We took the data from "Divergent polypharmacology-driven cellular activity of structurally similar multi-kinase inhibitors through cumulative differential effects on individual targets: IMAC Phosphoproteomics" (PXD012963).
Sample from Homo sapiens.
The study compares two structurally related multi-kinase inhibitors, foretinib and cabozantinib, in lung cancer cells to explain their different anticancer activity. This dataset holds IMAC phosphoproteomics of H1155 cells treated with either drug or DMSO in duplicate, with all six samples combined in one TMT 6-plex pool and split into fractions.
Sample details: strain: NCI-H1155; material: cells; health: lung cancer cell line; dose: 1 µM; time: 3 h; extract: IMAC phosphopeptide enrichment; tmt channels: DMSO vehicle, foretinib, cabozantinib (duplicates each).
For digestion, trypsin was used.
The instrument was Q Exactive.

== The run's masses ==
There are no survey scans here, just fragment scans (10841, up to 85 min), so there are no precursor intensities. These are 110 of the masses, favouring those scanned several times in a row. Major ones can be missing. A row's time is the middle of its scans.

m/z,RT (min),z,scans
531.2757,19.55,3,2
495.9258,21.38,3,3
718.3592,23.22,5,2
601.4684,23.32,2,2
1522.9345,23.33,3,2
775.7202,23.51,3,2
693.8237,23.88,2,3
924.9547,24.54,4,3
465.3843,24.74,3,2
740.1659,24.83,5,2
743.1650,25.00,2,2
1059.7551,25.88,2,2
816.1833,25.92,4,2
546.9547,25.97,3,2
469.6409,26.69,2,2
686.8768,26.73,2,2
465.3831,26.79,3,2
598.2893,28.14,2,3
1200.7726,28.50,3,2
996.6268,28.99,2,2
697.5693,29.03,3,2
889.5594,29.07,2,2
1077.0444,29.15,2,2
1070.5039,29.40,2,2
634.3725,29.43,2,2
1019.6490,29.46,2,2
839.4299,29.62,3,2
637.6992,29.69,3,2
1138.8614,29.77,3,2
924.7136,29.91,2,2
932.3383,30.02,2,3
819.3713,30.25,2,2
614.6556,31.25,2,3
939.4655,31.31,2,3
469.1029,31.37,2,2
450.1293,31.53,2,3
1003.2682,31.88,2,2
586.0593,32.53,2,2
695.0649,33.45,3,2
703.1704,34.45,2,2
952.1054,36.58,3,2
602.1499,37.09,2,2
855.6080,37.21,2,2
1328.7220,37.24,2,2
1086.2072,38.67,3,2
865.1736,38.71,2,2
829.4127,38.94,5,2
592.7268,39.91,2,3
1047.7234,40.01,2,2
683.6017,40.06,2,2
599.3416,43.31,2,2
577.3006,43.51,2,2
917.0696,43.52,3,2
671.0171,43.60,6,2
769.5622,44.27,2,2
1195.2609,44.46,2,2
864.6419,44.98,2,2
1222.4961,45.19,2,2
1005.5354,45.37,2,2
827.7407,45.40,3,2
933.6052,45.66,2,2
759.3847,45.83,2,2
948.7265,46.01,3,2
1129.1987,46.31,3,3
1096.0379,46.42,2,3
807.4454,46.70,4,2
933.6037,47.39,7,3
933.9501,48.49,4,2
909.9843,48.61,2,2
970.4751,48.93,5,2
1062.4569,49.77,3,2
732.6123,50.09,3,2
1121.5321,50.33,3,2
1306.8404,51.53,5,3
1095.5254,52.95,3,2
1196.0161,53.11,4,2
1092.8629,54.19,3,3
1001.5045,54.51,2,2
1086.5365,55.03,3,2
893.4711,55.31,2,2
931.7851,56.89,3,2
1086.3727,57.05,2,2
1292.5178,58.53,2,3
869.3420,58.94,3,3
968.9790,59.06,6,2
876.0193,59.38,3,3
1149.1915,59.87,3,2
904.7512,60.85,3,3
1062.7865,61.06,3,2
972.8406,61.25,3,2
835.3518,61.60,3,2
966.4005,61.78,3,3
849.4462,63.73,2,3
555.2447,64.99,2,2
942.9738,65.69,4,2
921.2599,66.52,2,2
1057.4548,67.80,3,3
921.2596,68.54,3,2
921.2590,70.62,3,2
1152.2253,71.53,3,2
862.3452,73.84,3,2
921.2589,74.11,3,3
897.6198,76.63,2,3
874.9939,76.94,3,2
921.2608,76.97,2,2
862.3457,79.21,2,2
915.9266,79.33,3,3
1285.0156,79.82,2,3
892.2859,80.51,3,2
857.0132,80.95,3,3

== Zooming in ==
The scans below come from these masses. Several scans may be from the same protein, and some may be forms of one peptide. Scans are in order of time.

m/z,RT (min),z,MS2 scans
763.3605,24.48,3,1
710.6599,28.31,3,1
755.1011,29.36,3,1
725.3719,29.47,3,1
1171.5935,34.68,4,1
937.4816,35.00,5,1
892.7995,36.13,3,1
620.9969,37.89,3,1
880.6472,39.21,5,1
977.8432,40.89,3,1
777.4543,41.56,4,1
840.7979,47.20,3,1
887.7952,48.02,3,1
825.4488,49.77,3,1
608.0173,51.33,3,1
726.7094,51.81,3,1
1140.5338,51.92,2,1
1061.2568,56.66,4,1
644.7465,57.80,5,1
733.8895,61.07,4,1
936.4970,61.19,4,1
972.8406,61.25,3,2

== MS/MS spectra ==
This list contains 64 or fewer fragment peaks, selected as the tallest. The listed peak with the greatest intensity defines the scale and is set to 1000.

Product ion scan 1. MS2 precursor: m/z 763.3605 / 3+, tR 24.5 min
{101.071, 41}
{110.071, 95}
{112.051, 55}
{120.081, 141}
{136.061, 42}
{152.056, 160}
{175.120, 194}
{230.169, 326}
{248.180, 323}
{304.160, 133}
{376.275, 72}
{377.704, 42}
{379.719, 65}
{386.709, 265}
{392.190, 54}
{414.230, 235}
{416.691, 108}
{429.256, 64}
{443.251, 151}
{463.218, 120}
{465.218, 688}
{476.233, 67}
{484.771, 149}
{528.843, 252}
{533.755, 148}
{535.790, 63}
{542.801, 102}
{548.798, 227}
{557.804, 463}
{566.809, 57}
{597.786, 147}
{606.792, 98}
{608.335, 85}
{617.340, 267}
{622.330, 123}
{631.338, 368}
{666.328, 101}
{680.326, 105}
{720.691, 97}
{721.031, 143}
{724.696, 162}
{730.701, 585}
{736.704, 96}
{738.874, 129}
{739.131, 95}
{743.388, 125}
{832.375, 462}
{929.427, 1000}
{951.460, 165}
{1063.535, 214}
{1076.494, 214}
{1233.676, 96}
What it could be: {"(tmt)-ERTSS(ph)LTQFPPSQSEER": 0.50, "(tmt)-ERTS(ph)SLTQFPPSQSEER": 0.30, "(tmt)-ERT(ph)SSLTQFPPSQSEER": 0.10}
The peaks do not settle the modification site.
Protein: Ran-binding protein 3 (RANBP3, Q9H6Z4)
Assigned peaks under the best match: 101.071 imm(Q) | 120.081 imm(F) | 175.120 y1 | 230.169 intact tag | 304.160 y2 | 386.709 b5-H3PO4 2+ | 416.691 y7 2+ | 443.251 b6-H3PO4 2+ | 465.218 y8 2+ | 533.755 b7-H2O 2+ | 557.804 b8-H3PO4 2+ | 597.786 b8-H2O 2+ | 606.792 b8 2+ | 631.338 b9-H3PO4 2+ | 680.326 b9 2+ | 730.701 parent-H3PO4 3+ | 832.375 y7 | 929.427 y8 | 1076.494 y9

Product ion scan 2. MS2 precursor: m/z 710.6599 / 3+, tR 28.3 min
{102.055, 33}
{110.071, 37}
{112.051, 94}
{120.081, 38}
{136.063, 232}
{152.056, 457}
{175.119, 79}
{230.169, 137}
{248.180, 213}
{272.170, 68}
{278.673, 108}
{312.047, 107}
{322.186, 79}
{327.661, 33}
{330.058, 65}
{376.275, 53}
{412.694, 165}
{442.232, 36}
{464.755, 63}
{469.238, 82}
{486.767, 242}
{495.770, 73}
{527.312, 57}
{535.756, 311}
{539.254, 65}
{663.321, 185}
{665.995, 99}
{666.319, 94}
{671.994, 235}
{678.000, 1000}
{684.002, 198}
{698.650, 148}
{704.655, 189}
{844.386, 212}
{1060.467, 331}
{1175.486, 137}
What it could be: {"(tmt)-RTS(ph)STLDSEGTFNSYR": 0.65, "(tmt)-RT(ph)SSTLDSEGTFNSYR": 0.25}
The peaks do not settle the modification site.
Protein: TBC1 domain family member 5 (TBC1D5, Q92609)
Assigned peaks under the best match: 102.055 imm(E) | 120.081 imm(F) | 175.119 y1 | 230.169 intact tag | 278.673 b3-H3PO4 2+ | 322.186 b4-H3PO4 2+ | 327.661 b3 2+ | 412.694 b5-H2O 2+ | 469.238 b6-H2O 2+ | 486.767 b7-H3PO4 2+ | 535.756 b7 2+ | 539.254 y4 | 678.000 parent-H3PO4 3+ | 704.655 parent-H2O 3+ | 844.386 y7 | 1060.467 y9 | 1175.486 y10

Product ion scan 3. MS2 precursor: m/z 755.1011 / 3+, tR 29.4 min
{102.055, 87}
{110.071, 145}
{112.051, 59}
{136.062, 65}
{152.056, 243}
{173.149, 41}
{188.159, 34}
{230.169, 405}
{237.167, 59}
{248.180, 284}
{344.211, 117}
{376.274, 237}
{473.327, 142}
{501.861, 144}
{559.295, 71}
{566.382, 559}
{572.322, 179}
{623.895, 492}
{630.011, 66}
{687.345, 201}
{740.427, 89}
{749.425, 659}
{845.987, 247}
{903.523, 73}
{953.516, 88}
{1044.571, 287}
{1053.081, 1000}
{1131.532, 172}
What it could be: {"(tmt)-NLDDTIDDEK(tmt)LRK(tmt) selected as M+1": 0.99}
Protein: Polyadenylate-binding protein 4 (PABPC4, Q13310)
Assigned peaks: 102.055 imm(E) | 230.169 intact tag | 344.211 b1 | 376.274 y1 | 501.861 y4 2+ | 566.382 y5 2+ | 572.322 b3 | 623.895 y6 2+ | 687.345 b4 | 845.987 y10 2+ | 1131.532 b8

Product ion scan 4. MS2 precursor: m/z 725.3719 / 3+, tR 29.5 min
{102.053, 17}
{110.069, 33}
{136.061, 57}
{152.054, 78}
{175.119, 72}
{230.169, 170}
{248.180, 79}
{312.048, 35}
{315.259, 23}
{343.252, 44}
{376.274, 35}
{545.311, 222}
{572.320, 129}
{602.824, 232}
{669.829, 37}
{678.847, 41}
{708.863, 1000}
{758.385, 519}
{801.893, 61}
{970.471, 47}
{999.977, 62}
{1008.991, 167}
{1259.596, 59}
What it could be: {"(tmt)-LNDADPDDK(tmt)FHC(cam)LR": 0.90}
Protein: Serine/threonine-protein kinase PRP4 homolog (PRP4K, Q13523)
Assigned peaks: 110.069 imm(H) | 175.119 y1 | 230.169 intact tag | 315.259 a1 | 343.252 b1 | 545.311 y6 2+ | 572.320 b3 | 602.824 y7 2+ | 708.863 y9 2+ | 758.385 b5 | 801.893 y11 2+ | 970.471 b7

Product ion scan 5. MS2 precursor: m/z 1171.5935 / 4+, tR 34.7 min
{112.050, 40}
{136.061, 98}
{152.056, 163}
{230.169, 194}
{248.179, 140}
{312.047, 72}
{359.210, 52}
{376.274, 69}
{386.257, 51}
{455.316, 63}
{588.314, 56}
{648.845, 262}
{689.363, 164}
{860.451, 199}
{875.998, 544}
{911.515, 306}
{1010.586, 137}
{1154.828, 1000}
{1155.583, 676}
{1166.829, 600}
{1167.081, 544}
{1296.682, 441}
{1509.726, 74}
What it could be: {"(tmt)-ETQTPVM(ox)AQPK(tmt)EDEEEDDDVVAPK(tmt)PPIEPEEEK(tmt) selected as M+2": 0.70, "(tmt)-ETQTPVM(ox)AQ(deam)PK(tmt)EDEEEDDDVVAPK(tmt)PPIEPEEEK(tmt) selected as M+1": 0.20}
A deamidated peptide is hard to tell from a heavier isotope of the unmodified one.
Protein: Cytoplasmic dynein 1 intermediate chain 2 (DYNC1I2, Q13409)
Assigned peaks under the best match: 230.169 intact tag | 359.210 b1 | 376.274 y1 | 455.316 int. PK(tmt) | 588.314 b3 | 648.845 y9 2+ | 689.363 b4 | 860.451 y5 | 875.998 y11 2+ | 911.515 y12 2+ | 1010.586 y14 2+ | 1166.829 parent-NH3 4+ | 1167.081 parent-NH3 4+ isotope | 1296.682 y9

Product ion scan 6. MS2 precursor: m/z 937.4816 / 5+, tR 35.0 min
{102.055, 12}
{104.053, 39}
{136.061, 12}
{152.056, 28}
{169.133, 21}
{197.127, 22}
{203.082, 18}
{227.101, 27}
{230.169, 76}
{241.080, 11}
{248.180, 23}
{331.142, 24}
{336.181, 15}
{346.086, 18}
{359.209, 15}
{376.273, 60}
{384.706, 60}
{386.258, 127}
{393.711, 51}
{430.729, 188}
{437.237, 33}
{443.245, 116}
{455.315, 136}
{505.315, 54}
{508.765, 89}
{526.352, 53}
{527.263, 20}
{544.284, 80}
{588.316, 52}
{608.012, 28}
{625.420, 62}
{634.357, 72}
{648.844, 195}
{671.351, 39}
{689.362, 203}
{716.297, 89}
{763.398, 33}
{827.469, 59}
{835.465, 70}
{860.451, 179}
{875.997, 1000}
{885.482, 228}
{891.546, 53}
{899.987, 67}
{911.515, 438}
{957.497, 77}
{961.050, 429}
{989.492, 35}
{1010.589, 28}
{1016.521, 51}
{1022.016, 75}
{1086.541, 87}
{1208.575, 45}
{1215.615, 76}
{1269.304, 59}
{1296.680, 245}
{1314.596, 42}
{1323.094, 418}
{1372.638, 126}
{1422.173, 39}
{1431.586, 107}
What it could be: {"(tmt)-ETQTPVMAQPK(tmt)EDEEEDDDVVAP(ox)K(tmt)PPIEPEEEK(tmt) selected as M+2": 0.85, "(tmt)-ETQTPVMAQP(ox)K(tmt)EDEEEDDDVVAPK(tmt)PPIEPEEEK(tmt) selected as M+2": 0.10}
The peaks do not settle the modification site.
Protein: Cytoplasmic dynein 1 intermediate chain 2 (DYNC1I2, Q13409)
Assigned peaks under the best match: 102.055 imm(E) | 104.053 imm(M) | 230.169 intact tag | 331.142 int. MAQ | 346.086 int. DDD | 359.209 b1 | 376.273 y1 | 430.729 y5 2+ | 437.237 int. PPIE | 505.315 y2 | 527.263 int. PVMAQ | 588.316 b3 | 634.357 y3 | 648.844 y9 2+ | 671.351 b4-H2O | 689.362 b4 | 763.398 y4 | 827.469 y10 2+ | 835.465 b11 2+ | 860.451 y5 | 885.482 b6 | 899.987 b12 2+ | 957.497 b13 2+ | 989.492 y6 | 1016.521 b7 | 1022.016 b14 2+ | 1086.541 b15 2+ | 1208.575 b17 2+ | 1215.615 b9 | 1296.680 y9 | 1314.596 b19-H2O 2+

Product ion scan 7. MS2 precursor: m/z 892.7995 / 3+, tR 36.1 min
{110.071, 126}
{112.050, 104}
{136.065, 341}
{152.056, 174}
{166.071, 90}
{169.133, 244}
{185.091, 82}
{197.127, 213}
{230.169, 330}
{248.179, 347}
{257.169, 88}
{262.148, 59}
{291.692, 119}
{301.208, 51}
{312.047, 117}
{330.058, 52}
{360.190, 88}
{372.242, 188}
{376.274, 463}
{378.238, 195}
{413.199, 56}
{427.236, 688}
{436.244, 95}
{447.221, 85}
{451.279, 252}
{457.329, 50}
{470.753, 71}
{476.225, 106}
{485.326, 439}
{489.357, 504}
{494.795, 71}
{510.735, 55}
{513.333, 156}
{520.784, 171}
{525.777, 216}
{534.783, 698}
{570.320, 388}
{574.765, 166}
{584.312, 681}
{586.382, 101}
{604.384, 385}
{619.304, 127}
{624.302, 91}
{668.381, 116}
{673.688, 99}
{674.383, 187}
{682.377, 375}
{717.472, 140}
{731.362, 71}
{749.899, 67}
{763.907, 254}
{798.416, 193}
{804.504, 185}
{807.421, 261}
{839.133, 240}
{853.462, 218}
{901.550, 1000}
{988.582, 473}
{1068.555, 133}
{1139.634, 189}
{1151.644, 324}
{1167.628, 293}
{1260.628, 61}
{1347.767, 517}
What it could be: {"(tmt)-RSLSM(ox)DS(ph)QVPVYSPSIDLK(tmt)": 0.75, "(tmt)-RSLS(ph)M(ox)DSQVPVYSPSIDLK(tmt)": 0.20, "(tmt)-RS(ph)LSM(ox)DSQVPVYSPSIDLK(tmt)": 0.05}
The peaks do not settle the modification site.
Protein: Zinc finger and BTB domain-containing protein 21 (ZBTB21, Q9ULJ3)
Assigned peaks under the best match: 230.169 intact tag | 360.190 int. PVY | 376.274 y1 | 413.199 int. PSID | 447.221 int. PVYS | 451.279 y6 2+ | 489.357 y2 | 494.795 y7 2+ | 586.382 b3 | 604.384 y3 | 674.383 y10 2+ | 717.472 y4 | 804.504 y5 | 901.550 y6 | 988.582 y7 | 1151.644 y8 | 1347.767 y10

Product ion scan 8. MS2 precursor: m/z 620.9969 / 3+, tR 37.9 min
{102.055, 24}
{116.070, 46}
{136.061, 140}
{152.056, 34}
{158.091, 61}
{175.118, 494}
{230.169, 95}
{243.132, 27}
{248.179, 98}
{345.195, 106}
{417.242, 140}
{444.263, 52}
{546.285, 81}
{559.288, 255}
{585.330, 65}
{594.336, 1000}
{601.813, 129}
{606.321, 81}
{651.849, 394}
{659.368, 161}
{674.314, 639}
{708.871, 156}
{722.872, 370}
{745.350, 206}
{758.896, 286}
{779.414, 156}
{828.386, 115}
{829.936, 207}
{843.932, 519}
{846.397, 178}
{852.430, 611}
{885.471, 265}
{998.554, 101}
What it could be: {"(tmt)-DVDDATLSRLELER": 0.99}
Protein: Peripherin (PRPH, P41219)
Assigned peaks: 102.055 imm(E) | 158.091 y1-NH3 | 175.118 y1 | 230.169 intact tag | 243.132 int. LE | 345.195 b1 | 417.242 y3 | 444.263 b2 | 546.285 y4 | 559.288 b3 | 585.330 y10-H2O 2+ | 594.336 y10 2+ | 601.813 b9 2+ | 651.849 y11 2+ | 659.368 y5 | 674.314 b4 | 722.872 b11 2+ | 745.350 b5 | 758.896 y13 2+ | 779.414 b12 2+ | 828.386 b6-H2O | 843.932 b13 2+ | 846.397 b6 | 885.471 y7-NH3 | 998.554 y8-NH3

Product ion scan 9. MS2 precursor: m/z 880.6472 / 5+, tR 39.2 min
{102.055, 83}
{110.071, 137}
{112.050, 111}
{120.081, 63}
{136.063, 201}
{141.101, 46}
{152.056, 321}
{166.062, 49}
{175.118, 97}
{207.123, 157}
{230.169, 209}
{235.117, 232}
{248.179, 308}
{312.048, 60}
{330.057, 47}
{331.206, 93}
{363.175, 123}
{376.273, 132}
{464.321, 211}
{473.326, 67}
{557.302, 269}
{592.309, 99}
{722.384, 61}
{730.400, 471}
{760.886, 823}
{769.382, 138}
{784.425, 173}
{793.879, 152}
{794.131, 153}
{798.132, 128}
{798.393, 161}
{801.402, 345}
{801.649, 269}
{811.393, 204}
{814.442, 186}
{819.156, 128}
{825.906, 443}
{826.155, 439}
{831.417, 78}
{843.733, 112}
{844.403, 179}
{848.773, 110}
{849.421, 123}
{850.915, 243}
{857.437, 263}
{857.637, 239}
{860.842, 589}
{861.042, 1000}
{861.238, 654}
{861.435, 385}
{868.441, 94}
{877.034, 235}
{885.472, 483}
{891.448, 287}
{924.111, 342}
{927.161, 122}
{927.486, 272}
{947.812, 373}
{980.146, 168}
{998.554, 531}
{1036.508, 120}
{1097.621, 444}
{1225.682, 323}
What it could be: {"(tmt)-SSTSPC(cam)GTSK(tmt)S(ph)PNREWEVLQPAPHQVITNLPEGVR selected as M+2": 0.50, "(tmt)-SSTS(ph)PC(cam)GTSK(tmt)SPNREWEVLQPAPHQVITNLPEGVR selected as M+2": 0.15, "(tmt)-SSTSPC(cam)GTS(ph)K(tmt)SPNREWEVLQPAPHQVITNLPEGVR selected as M+2": 0.10, "(tmt)-SSTSPC(cam)GT(ph)SK(tmt)SPNREWEVLQPAPHQVITNLPEGVR selected as M+2": 0.05, "anything else": 0.20}
The peaks do not settle the modification site.
Protein: Nuclear receptor corepressor 1 (NCOR1, O75376), if the peptide is right
Assigned peaks under the best match: 102.055 imm(E) | 110.071 imm(H) | 175.118 y1 | 230.169 intact tag | 331.206 y3 | 363.175 int. PHQ | 557.302 y5 | 592.309 b4 | 730.400 y13 2+ | 760.886 b11-H3PO4 2+ | 784.425 y7 | 814.442 y15 2+ | 843.733 b18 3+ | 868.441 y8-NH3 | 885.472 y8 | 924.111 b20 3+ | 927.161 y24 3+ | 980.146 b22 3+ | 998.554 y9 | 1097.621 y10 | 1225.682 y11

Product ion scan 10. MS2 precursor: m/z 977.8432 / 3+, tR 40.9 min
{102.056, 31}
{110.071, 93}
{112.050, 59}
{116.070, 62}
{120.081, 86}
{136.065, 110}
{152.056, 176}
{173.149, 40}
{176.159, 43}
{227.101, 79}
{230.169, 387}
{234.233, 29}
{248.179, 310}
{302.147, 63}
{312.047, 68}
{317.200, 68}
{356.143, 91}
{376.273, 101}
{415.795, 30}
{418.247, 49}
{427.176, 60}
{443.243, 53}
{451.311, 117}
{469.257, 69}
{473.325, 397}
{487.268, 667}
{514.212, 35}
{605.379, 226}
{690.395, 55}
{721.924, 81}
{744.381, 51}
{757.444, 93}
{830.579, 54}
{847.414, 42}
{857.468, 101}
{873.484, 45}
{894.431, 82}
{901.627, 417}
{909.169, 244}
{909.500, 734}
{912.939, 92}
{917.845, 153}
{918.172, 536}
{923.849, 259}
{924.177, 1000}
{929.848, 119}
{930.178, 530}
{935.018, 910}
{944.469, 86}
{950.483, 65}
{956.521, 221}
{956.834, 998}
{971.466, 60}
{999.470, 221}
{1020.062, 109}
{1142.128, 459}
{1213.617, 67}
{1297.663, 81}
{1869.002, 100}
What it could be: {"(tmt)-STS(ph)PFGIPEEASEM(ox)LEAK(tmt)PK(tmt)": 0.90}
Protein: G-protein coupled receptor-associated sorting protein 2 (GPRASP2, Q96D09)
Assigned peaks: 102.056 imm(E) | 120.081 imm(F) | 230.169 intact tag | 302.147 int. PFG | 317.200 b1 | 356.143 int. PEE | 376.273 y1 | 415.795 y3 2+ | 418.247 b2 | 451.311 y4 2+ | 473.325 y2 | 487.268 b3-H3PO4 | 514.212 int. PEEAS | 830.579 y3 | 999.470 b7

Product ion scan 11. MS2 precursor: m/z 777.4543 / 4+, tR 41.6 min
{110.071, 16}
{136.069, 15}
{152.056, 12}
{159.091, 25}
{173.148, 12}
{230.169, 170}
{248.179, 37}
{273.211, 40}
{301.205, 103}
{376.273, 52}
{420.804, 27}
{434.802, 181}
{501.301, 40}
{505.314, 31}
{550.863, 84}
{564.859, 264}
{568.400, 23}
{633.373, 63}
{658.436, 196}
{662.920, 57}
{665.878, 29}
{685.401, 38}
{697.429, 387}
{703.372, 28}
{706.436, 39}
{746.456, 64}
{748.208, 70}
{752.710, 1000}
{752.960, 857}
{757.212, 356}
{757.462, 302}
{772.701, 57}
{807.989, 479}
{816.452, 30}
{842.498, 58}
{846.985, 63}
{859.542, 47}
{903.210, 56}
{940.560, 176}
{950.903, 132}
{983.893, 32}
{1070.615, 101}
What it could be: {"(tmt)-APLK(tmt)PYPVS(ph)PSDK(tmt)VLIQEK(tmt) selected as M+1": 0.98}
Protein: Isoleucine--tRNA ligase, cytoplasmic (IARS1, P41252)
Assigned peaks: 230.169 intact tag | 273.211 a1 | 301.205 b1 | 376.273 y1 | 434.802 b4 2+ | 505.314 y2 | 564.859 b6 2+ | 568.400 int. PLK(tmt) | 633.373 y3 | 658.436 y7 2+ | 662.920 b8 2+ | 697.429 b9-H3PO4 2+ | 746.456 y4 | 752.710 parent-H3PO4 4+ | 752.960 parent-H3PO4 4+ isotope | 772.701 parent-H2O 4+ | 807.989 y10 2+ | 842.498 y11-H3PO4 2+ | 846.985 b12-H3PO4 2+ | 859.542 y5 | 940.560 y13-H3PO4 2+ | 1070.615 y15-H3PO4 2+

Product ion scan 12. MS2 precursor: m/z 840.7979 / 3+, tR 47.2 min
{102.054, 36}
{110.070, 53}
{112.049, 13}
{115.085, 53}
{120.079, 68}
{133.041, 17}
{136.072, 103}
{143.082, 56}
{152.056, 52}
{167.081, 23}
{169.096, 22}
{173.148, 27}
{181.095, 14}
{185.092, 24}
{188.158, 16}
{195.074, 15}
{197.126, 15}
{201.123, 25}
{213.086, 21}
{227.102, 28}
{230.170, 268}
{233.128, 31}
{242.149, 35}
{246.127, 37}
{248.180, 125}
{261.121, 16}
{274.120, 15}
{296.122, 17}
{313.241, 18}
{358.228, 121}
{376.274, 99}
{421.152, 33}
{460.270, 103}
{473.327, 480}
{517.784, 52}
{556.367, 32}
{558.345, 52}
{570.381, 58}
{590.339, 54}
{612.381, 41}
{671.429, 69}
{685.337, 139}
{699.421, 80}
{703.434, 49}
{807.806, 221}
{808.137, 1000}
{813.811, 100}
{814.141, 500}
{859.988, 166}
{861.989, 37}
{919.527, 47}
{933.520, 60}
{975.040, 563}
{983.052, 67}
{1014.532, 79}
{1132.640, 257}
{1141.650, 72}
What it could be: {"(tmt)-QVLEGEEIAYK(tmt)FT(ph)PK(tmt) selected as M+1": 0.99}
Protein: Lamin-B2 (LMNB2, Q03252)
Assigned peaks: 102.054 imm(E) | 120.079 imm(F) | 230.170 intact tag | 358.228 b1 | 376.274 y1 | 473.327 y2 | 556.367 y3-H3PO4 | 570.381 b3 | 612.381 y6-H3PO4 2+ | 671.429 a4 | 699.421 b4 | 703.434 y4-H3PO4 | 807.806 parent-H3PO4 3+ | 808.137 parent-H3PO4 3+ isotope | 859.988 b11 2+ | 861.989 y11-H3PO4 2+ | 933.520 b12 2+ | 975.040 b13-H3PO4 2+ | 983.052 y13-H3PO4 2+ | 1014.532 b7 | 1141.650 y5-NH3

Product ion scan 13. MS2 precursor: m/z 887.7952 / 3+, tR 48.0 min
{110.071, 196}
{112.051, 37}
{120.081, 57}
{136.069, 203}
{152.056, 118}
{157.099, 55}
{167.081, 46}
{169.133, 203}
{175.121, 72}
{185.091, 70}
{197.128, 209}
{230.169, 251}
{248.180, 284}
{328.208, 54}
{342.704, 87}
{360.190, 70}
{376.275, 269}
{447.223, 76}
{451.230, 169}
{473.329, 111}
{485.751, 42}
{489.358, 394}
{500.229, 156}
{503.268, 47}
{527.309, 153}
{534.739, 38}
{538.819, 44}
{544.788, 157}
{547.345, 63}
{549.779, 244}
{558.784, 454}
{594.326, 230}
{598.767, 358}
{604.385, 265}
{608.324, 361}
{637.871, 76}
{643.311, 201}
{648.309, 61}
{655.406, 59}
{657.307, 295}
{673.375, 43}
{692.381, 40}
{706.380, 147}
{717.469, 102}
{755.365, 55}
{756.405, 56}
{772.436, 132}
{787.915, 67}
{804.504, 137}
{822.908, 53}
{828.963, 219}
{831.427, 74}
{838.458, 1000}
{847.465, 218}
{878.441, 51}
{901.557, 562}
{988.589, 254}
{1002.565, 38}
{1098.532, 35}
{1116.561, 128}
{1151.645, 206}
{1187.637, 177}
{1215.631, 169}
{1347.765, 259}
What it could be: {"(tmt)-RSLS(ph)MDSQVPVYSPSIDLK(tmt) selected as M+1": 0.65, "(tmt)-RS(ph)LSMDSQVPVYSPSIDLK(tmt) selected as M+1": 0.30}
The peaks do not settle the modification site.
Protein: Zinc finger and BTB domain-containing protein 21 (ZBTB21, Q9ULJ3)
Assigned peaks under the best match: 167.081 int. SP-H2O | 169.133 int. VP-CO | 185.091 int. SP | 197.128 int. VP | 230.169 intact tag | 328.208 b4-H3PO4 2+ | 360.190 int. PVY | 376.275 y1 | 447.223 int. PVYS | 489.358 y2 | 500.229 b6 2+ | 534.739 b7-H2O 2+ | 558.784 b8-H3PO4 2+ | 598.767 b8-H2O 2+ | 604.385 y3 | 608.324 b9-H3PO4 2+ | 648.309 b9-H2O 2+ | 655.406 b4-H3PO4 | 657.307 b9 2+ | 706.380 b11-H3PO4 2+ | 717.469 y4 | 755.365 b11 2+ | 787.915 b12-H3PO4 2+ | 804.504 y5 | 831.427 b13-H3PO4 2+ | 901.557 y6 | 988.589 y7 | 1116.561 b8-H3PO4 | 1151.645 y8 | 1215.631 b9-H3PO4 | 1347.765 y10

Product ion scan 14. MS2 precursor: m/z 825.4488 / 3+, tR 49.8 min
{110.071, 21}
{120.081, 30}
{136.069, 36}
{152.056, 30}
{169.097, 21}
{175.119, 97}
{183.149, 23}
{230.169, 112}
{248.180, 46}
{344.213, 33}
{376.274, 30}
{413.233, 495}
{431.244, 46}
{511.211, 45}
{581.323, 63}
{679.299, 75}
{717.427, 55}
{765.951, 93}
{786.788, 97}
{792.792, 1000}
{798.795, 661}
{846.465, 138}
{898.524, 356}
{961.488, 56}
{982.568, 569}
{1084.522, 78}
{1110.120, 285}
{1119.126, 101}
What it could be: {"(tmt)-GGS(ph)PAPLPAK(tmt)VDEATSGLIR": 0.90}
Protein: BRD4-interacting chromatin-remodeling complex-associated protein (BICRA, Q9NZM4)
Assigned peaks: 169.097 int. PA | 175.119 y1 | 230.169 intact tag | 344.213 b2 | 413.233 b3-H3PO4 | 511.211 b3 | 581.323 b5-H3PO4 | 679.299 b5 | 717.427 y7 | 765.951 b12-H3PO4 2+ | 792.792 parent-H3PO4 3+ | 846.465 y8 | 898.524 y15 2+ | 961.488 y9 | 982.568 y17 2+

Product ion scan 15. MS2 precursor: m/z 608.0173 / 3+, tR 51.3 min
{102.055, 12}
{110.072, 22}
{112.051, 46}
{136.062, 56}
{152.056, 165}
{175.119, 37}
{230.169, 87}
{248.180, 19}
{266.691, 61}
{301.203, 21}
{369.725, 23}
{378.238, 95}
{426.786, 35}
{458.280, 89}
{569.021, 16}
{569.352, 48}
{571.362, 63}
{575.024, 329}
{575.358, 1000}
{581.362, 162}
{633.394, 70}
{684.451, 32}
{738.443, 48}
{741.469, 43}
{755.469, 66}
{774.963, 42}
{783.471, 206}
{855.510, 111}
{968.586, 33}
What it could be: {"(tmt)-LDLLGNLPGS(ph)K(tmt)R selected as M+1": 0.99}
Protein: Proliferation marker protein Ki-67 (MKI67, P46013)
Assigned peaks: 175.119 y1 | 230.169 intact tag | 266.691 y2 2+ | 301.203 y3-H3PO4 2+ | 378.238 y5-H3PO4 2+ | 458.280 b2 | 571.362 b3 | 575.024 parent-H3PO4 3+ | 575.358 parent-H3PO4 3+ isotope | 633.394 y10-H3PO4 2+ | 684.451 b4 | 741.469 b5 | 755.469 y5-H3PO4 | 855.510 b6 | 968.586 b7

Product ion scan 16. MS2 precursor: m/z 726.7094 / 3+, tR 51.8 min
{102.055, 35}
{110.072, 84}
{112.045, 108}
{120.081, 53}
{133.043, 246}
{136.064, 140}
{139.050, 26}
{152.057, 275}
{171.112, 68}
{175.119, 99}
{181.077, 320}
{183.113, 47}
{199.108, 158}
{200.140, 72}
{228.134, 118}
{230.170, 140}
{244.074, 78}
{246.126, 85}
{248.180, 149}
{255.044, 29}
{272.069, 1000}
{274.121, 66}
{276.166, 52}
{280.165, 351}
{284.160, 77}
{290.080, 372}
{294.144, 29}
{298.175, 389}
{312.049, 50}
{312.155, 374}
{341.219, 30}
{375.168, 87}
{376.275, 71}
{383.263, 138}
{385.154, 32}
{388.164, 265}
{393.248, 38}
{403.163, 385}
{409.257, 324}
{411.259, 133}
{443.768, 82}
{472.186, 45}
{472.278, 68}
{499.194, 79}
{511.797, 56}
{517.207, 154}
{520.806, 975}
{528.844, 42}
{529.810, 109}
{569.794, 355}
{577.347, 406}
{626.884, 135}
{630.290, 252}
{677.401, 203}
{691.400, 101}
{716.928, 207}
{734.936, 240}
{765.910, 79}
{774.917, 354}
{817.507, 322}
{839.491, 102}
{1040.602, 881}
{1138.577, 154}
What it could be: {"(ac)-SC(cam)INLPTVLPGS(ph)PSK(tmt)TR": 0.99}
Protein: Thymidine kinase, cytosolic (TK1, P04183)
Assigned peaks: 102.055 a1 | 133.043 imm(C(cam)) | 171.112 int. PT-CO | 175.119 y1 | 199.108 int. PT | 200.140 int. IN-CO | 228.134 int. IN | 230.170 intact tag | 246.126 int. C(cam)I-CO | 272.069 b2-H2O | 274.121 int. C(cam)I | 276.166 y2 | 280.165 int. PTV-H2O | 290.080 b2 | 298.175 int. PTV | 341.219 int. INL | 375.168 a3 | 385.154 b3-H2O | 388.164 int. C(cam)IN | 403.163 b3 | 409.257 y5 2+ | 411.259 int. LPTV | 443.768 y6-H3PO4 2+ | 472.278 y7-H3PO4 2+ | 499.194 b4-H2O | 517.207 b4 | 520.806 y8-H3PO4 2+ | 569.794 y8 2+ | 577.347 y9-H3PO4 2+ | 626.884 y10-H3PO4 2+ | 630.290 b5 | 677.401 y11-H3PO4 2+ | 765.910 y12-H2O 2+ | 774.917 y12 2+ | 817.507 y5 | 839.491 y14-H3PO4 2+ | 1040.602 y8-H3PO4 | 1138.577 y8

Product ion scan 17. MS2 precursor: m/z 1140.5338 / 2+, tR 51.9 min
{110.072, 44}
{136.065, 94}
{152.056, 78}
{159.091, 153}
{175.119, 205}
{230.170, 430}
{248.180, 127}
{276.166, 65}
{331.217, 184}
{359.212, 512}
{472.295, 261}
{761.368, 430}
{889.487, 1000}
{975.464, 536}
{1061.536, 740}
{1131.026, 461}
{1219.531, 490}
What it could be: {"(tmt)-ELC(cam)EVDEDGDSWLQVTR": 0.99}
Protein: Nucleoporin NUP188 (NUP188, Q5SRE5)
Assigned peaks: 159.091 imm(W) | 175.119 y1 | 230.170 intact tag | 276.166 y2 | 331.217 a1 | 359.212 b1 | 472.295 b2 | 761.368 b4 | 889.487 y7 | 975.464 b6 | 1061.536 y9 | 1219.531 b8

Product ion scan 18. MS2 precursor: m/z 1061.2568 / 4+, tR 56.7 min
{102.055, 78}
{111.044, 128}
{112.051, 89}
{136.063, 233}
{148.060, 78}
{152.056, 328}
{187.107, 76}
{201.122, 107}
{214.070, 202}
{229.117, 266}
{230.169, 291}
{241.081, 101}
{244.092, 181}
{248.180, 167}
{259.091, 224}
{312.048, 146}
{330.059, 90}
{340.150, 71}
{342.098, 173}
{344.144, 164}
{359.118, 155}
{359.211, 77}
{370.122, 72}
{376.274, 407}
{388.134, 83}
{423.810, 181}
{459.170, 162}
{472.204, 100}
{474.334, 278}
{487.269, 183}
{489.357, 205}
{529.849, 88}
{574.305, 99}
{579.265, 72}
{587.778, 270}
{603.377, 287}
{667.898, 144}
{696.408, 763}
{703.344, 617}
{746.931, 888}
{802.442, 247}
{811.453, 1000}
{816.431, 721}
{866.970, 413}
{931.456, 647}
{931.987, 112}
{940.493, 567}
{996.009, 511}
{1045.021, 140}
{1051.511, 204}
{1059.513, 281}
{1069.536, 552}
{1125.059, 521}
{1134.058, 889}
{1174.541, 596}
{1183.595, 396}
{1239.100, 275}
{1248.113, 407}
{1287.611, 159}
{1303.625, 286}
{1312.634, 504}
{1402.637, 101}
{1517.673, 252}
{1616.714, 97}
What it could be: {"(tmt)-EQSELDQDLDDVEEVEEEET(ph)GEET(ph)K(tmt)LK(tmt)AR selected as M+2": 0.90}
Protein: Nucleosome assembly protein 1-like 1 (NAP1L1, P55209)
Assigned peaks: 102.055 imm(E) | 230.169 intact tag | 344.144 int. DLD | 359.118 int. DQD | 359.211 b1 | 370.122 int. EEE-H2O | 388.134 int. EEE | 459.170 int. DLDD | 472.204 int. LDQD | 487.269 b2 | 574.305 b3 | 703.344 b4 | 816.431 b5 | 931.456 b6 | 1059.513 b7 | 1174.541 b8 | 1239.100 y16-H2O 2+ | 1287.611 b9 | 1303.625 y17-H2O 2+ | 1402.637 b10 | 1517.673 b11

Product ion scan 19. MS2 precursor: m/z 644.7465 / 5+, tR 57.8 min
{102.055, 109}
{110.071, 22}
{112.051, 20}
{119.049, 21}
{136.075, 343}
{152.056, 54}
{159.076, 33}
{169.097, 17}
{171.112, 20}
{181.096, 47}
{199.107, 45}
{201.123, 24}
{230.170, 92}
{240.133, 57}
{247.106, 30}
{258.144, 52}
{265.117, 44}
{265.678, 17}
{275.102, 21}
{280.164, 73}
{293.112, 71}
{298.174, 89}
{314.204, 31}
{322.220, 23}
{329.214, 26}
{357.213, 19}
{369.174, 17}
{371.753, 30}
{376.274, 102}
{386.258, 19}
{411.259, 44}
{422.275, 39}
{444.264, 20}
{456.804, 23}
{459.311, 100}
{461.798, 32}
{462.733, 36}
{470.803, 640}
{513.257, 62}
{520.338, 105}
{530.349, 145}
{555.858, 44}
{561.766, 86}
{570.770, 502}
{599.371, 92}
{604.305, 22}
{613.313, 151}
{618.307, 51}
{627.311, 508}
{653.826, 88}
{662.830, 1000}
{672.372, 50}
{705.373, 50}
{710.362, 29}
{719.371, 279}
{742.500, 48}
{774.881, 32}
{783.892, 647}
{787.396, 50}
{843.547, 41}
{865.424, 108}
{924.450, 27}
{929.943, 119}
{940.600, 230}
What it could be: {"(tmt)-VDIDDHTDLAIEYEVSAVPTVLAM(ox)K(tmt) selected as M+1": 0.99}
Protein: Thioredoxin, mitochondrial (TXN2, Q99757)
Assigned peaks: 102.055 imm(E) | 110.071 imm(H) | 136.075 imm(Y) | 159.076 int. SA | 171.112 int. AV | 181.096 int. PT-H2O | 199.107 int. PT | 201.123 int. TV | 230.170 intact tag | 240.133 int. VSA-H2O | 258.144 int. VSA | 265.117 int. EY-CO | 275.102 int. EY-H2O | 280.164 int. VPT-H2O | 293.112 int. EY | 298.174 int. VPT | 314.204 int. TVL | 357.213 int. VSAV | 376.274 y1 | 411.259 int. PTVL | 444.264 b2 | 459.311 y2-CH4SO | 462.733 b6 2+ | 513.257 b7 2+ | 530.349 y3-CH4SO | 561.766 b8-H2O 2+ | 570.770 b8 2+ | 618.307 b9-H2O 2+ | 627.311 b9 2+ | 653.826 b10-H2O 2+ | 662.830 b10 2+ | 672.372 b4 | 710.362 b11-H2O 2+ | 719.371 b11 2+ | 742.500 y5-CH4SO | 774.881 b12-H2O 2+ | 783.892 b12 2+ | 787.396 b5 | 843.547 y6-CH4SO | 865.424 b13 2+ | 924.450 b6 | 929.943 b14 2+ | 940.600 y7-CH4SO

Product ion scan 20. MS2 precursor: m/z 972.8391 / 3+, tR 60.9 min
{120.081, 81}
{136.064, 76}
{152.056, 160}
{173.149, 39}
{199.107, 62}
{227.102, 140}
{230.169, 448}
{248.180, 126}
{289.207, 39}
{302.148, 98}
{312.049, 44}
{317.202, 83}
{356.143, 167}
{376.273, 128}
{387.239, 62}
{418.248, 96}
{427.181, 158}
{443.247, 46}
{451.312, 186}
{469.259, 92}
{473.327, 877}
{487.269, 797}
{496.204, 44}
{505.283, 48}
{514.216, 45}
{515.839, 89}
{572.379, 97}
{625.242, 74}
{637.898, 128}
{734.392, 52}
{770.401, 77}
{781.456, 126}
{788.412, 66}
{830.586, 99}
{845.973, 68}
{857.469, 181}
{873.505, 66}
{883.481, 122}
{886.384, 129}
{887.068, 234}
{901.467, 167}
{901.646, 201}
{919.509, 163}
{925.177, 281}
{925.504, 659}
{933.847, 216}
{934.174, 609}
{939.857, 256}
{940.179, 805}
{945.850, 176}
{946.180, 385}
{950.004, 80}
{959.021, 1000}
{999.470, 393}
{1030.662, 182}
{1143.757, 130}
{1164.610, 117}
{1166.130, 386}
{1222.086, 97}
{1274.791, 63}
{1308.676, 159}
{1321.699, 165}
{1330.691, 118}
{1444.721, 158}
What it could be: {"(tmt)-STS(ph)PFGIPEEASEMLEAK(tmt)PK(tmt) selected as M+1": 0.99}
Protein: G-protein coupled receptor-associated sorting protein 2 (GPRASP2, Q96D09)
Assigned peaks: 120.081 imm(F) | 199.107 int. PE-CO | 227.102 int. PE | 230.169 intact tag | 289.207 a1 | 302.148 int. PFG | 317.202 b1 | 356.143 int. PEE | 376.273 y1 | 418.248 b2 | 427.181 int. PEEA | 451.312 y4 2+ | 473.327 y2 | 487.269 b3-H3PO4 | 514.216 int. PEEAS | 515.839 y5 2+ | 572.379 y6 2+ | 637.898 y7 2+ | 781.456 y10 2+ | 788.412 b6-H3PO4 | 830.586 y3 | 845.973 y11 2+ | 886.384 b6 | 939.857 parent-H3PO4 3+ | 950.004 y13-H2O 2+ | 959.021 y13 2+ | 999.470 b7 | 1030.662 y5 | 1143.757 y6 | 1166.130 y17 2+ | 1222.086 b18 2+ | 1274.791 y7

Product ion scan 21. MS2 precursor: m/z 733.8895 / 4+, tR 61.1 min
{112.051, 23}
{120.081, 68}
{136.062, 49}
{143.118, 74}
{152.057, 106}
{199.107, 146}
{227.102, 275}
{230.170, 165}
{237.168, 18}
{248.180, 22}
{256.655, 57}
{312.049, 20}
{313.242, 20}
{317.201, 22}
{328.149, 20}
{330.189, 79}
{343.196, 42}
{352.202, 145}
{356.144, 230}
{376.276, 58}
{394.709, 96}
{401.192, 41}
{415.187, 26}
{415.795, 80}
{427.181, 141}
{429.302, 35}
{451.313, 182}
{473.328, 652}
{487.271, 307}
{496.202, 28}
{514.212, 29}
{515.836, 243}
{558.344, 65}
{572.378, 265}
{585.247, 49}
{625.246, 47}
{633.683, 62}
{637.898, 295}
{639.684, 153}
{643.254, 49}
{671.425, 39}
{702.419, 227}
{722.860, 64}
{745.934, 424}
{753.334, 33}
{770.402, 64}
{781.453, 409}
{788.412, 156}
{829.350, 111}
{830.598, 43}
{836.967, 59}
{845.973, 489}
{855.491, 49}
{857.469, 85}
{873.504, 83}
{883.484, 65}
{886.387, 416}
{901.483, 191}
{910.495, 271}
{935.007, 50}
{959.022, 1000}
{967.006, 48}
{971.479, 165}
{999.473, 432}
What it could be: {"(tmt)-ST(ph)SPFGIP(ox)EEASEMLEAK(tmt)PK(tmt) selected as M+1": 0.85, "anything else": 0.15}
Protein: G-protein coupled receptor-associated sorting protein 2 (GPRASP2, Q96D09)
Assigned peaks: 120.081 imm(F) | 230.170 intact tag | 237.168 y2 2+ | 317.201 b1 | 376.276 y1 | 415.795 y3 2+ | 429.302 int. AK(tmt) | 451.313 y4 2+ | 473.328 y2 | 487.271 b3-H3PO4 | 515.836 y5 2+ | 558.344 int. EAK(tmt) | 572.378 y6 2+ | 585.247 b3 | 637.898 y7 2+ | 671.425 int. LEAK(tmt) | 702.419 y8 2+ | 745.934 y9 2+ | 781.453 y10 2+ | 788.412 b6-H3PO4 | 836.967 y11-H2O 2+ | 845.973 y11 2+ | 886.387 b6 | 910.495 y12 2+ | 971.479 a7 | 999.473 b7

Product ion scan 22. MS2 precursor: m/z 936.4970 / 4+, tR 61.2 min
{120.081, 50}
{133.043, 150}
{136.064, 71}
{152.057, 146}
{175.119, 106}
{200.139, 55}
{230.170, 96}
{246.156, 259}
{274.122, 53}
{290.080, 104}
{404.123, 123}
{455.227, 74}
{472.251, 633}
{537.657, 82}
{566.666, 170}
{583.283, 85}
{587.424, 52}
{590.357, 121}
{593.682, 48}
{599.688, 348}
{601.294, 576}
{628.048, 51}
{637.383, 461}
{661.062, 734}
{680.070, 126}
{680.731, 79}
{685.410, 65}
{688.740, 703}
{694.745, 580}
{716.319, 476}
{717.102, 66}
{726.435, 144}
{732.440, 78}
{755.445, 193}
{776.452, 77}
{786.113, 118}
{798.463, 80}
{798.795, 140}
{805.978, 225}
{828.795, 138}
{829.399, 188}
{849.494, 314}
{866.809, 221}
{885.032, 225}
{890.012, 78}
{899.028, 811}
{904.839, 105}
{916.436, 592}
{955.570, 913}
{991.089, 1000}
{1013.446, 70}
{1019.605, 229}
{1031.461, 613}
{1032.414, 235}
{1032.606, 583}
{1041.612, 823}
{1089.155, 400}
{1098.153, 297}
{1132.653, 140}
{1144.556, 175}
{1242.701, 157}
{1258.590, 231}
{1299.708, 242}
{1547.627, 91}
What it could be: {"(tmt)-K(tmt)YPNK(tmt)YESVIATLC(cam)ENLDSLDEPEAR selected as M+1": 0.99}
Protein: AP-1 complex subunit beta-1 (AP1B1, Q10567)
Assigned peaks: 133.043 imm(C(cam)) | 175.119 y1 | 230.170 intact tag | 246.156 y2 | 274.122 int. LC(cam) | 290.080 int. C(cam)E | 404.123 int. C(cam)EN | 455.227 y4-NH3 | 472.251 y4 | 537.657 b7 3+ | 566.666 b8 3+ | 583.283 y5-H2O | 587.424 b1 | 599.688 b9 3+ | 601.294 y5 | 637.383 b10 3+ | 661.062 b11 3+ | 694.745 b12 3+ | 716.319 y6 | 732.440 b13 3+ | 805.978 b7 2+ | 828.795 b15 3+ | 829.399 y7 | 849.494 b8 2+ | 866.809 b16 3+ | 899.028 b9 2+ | 916.436 y8 | 955.570 b10 2+ | 991.089 b11 2+ | 1013.446 y9-H2O | 1031.461 y9 | 1032.606 b12-H2O 2+ | 1041.612 b12 2+ | 1089.155 b13-H2O 2+ | 1098.153 b13 2+ | 1144.556 y10 | 1242.701 b15 2+ | 1258.590 y11 | 1299.708 b16 2+

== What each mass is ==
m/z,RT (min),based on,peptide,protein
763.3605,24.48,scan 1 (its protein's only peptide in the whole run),(tmt)-ERTSS(ph)LTQFPPSQSEER (site uncertain),RANBP3 (rests on one peptide)
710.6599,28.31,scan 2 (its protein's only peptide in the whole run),(tmt)-RTS(ph)STLDSEGTFNSYR (site uncertain),TBC1D5 (rests on one peptide)
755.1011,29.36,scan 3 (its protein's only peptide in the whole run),(tmt)-NLDDTIDDEK(tmt)LRK(tmt) selected as M+1,PABPC4 (rests on one peptide)
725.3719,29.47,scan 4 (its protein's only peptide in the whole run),(tmt)-LNDADPDDK(tmt)FHC(cam)LR,PRP4K (rests on one peptide)
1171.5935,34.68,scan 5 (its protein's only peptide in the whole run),(tmt)-ETQTPVM(ox)AQPK(tmt)EDEEEDDDVVAPK(tmt)PPIEPEEEK(tmt) selected as M+2 (uncertain),DYNC1I2 (rests on one peptide)
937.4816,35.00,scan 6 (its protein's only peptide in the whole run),(tmt)-ETQTPVMAQPK(tmt)EDEEEDDDVVAP(ox)K(tmt)PPIEPEEEK(tmt) selected as M+2 (site uncertain),DYNC1I2 (rests on one peptide)
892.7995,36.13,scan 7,(tmt)-RSLSM(ox)DS(ph)QVPVYSPSIDLK(tmt) (site uncertain),ZBTB21
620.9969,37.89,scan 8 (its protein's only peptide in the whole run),(tmt)-DVDDATLSRLELER,PRPH (rests on one peptide)
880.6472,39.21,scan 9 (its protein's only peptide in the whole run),(tmt)-SSTSPC(cam)GTSK(tmt)S(ph)PNREWEVLQPAPHQVITNLPEGVR selected as M+2 (uncertain),"NCOR1, if the peptide is right (rests on one peptide)"
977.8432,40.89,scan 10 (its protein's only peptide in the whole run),(tmt)-STS(ph)PFGIPEEASEM(ox)LEAK(tmt)PK(tmt),GPRASP2 (rests on one peptide)
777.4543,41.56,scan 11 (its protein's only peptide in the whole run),(tmt)-APLK(tmt)PYPVS(ph)PSDK(tmt)VLIQEK(tmt) selected as M+1,IARS1 (rests on one peptide)
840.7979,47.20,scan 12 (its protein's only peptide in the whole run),(tmt)-QVLEGEEIAYK(tmt)FT(ph)PK(tmt) selected as M+1,LMNB2 (rests on one peptide)
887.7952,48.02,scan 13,(tmt)-RSLS(ph)MDSQVPVYSPSIDLK(tmt) selected as M+1 (site uncertain),ZBTB21
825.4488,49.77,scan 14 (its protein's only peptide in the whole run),(tmt)-GGS(ph)PAPLPAK(tmt)VDEATSGLIR,BICRA (rests on one peptide)
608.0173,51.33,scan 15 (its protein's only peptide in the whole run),(tmt)-LDLLGNLPGS(ph)K(tmt)R selected as M+1,MKI67 (rests on one peptide)
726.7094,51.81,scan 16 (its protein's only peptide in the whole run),(ac)-SC(cam)INLPTVLPGS(ph)PSK(tmt)TR,TK1 (rests on one peptide)
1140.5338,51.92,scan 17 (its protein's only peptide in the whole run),(tmt)-ELC(cam)EVDEDGDSWLQVTR,NUP188 (rests on one peptide)
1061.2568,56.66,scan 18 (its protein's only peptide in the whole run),(tmt)-EQSELDQDLDDVEEVEEEET(ph)GEET(ph)K(tmt)LK(tmt)AR selected as M+2,NAP1L1 (rests on one peptide)
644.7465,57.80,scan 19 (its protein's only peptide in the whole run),(tmt)-VDIDDHTDLAIEYEVSAVPTVLAM(ox)K(tmt) selected as M+1,TXN2 (rests on one peptide)
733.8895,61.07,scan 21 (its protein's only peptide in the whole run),(tmt)-ST(ph)SPFGIP(ox)EEASEMLEAK(tmt)PK(tmt) selected as M+1,GPRASP2 (rests on one peptide)
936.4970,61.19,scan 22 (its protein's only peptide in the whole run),(tmt)-K(tmt)YPNK(tmt)YESVIATLC(cam)ENLDSLDEPEAR selected as M+1,AP1B1 (rests on one peptide)
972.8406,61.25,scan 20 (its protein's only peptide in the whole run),(tmt)-STS(ph)PFGIPEEASEMLEAK(tmt)PK(tmt) selected as M+1,GPRASP2 (rests on one peptide)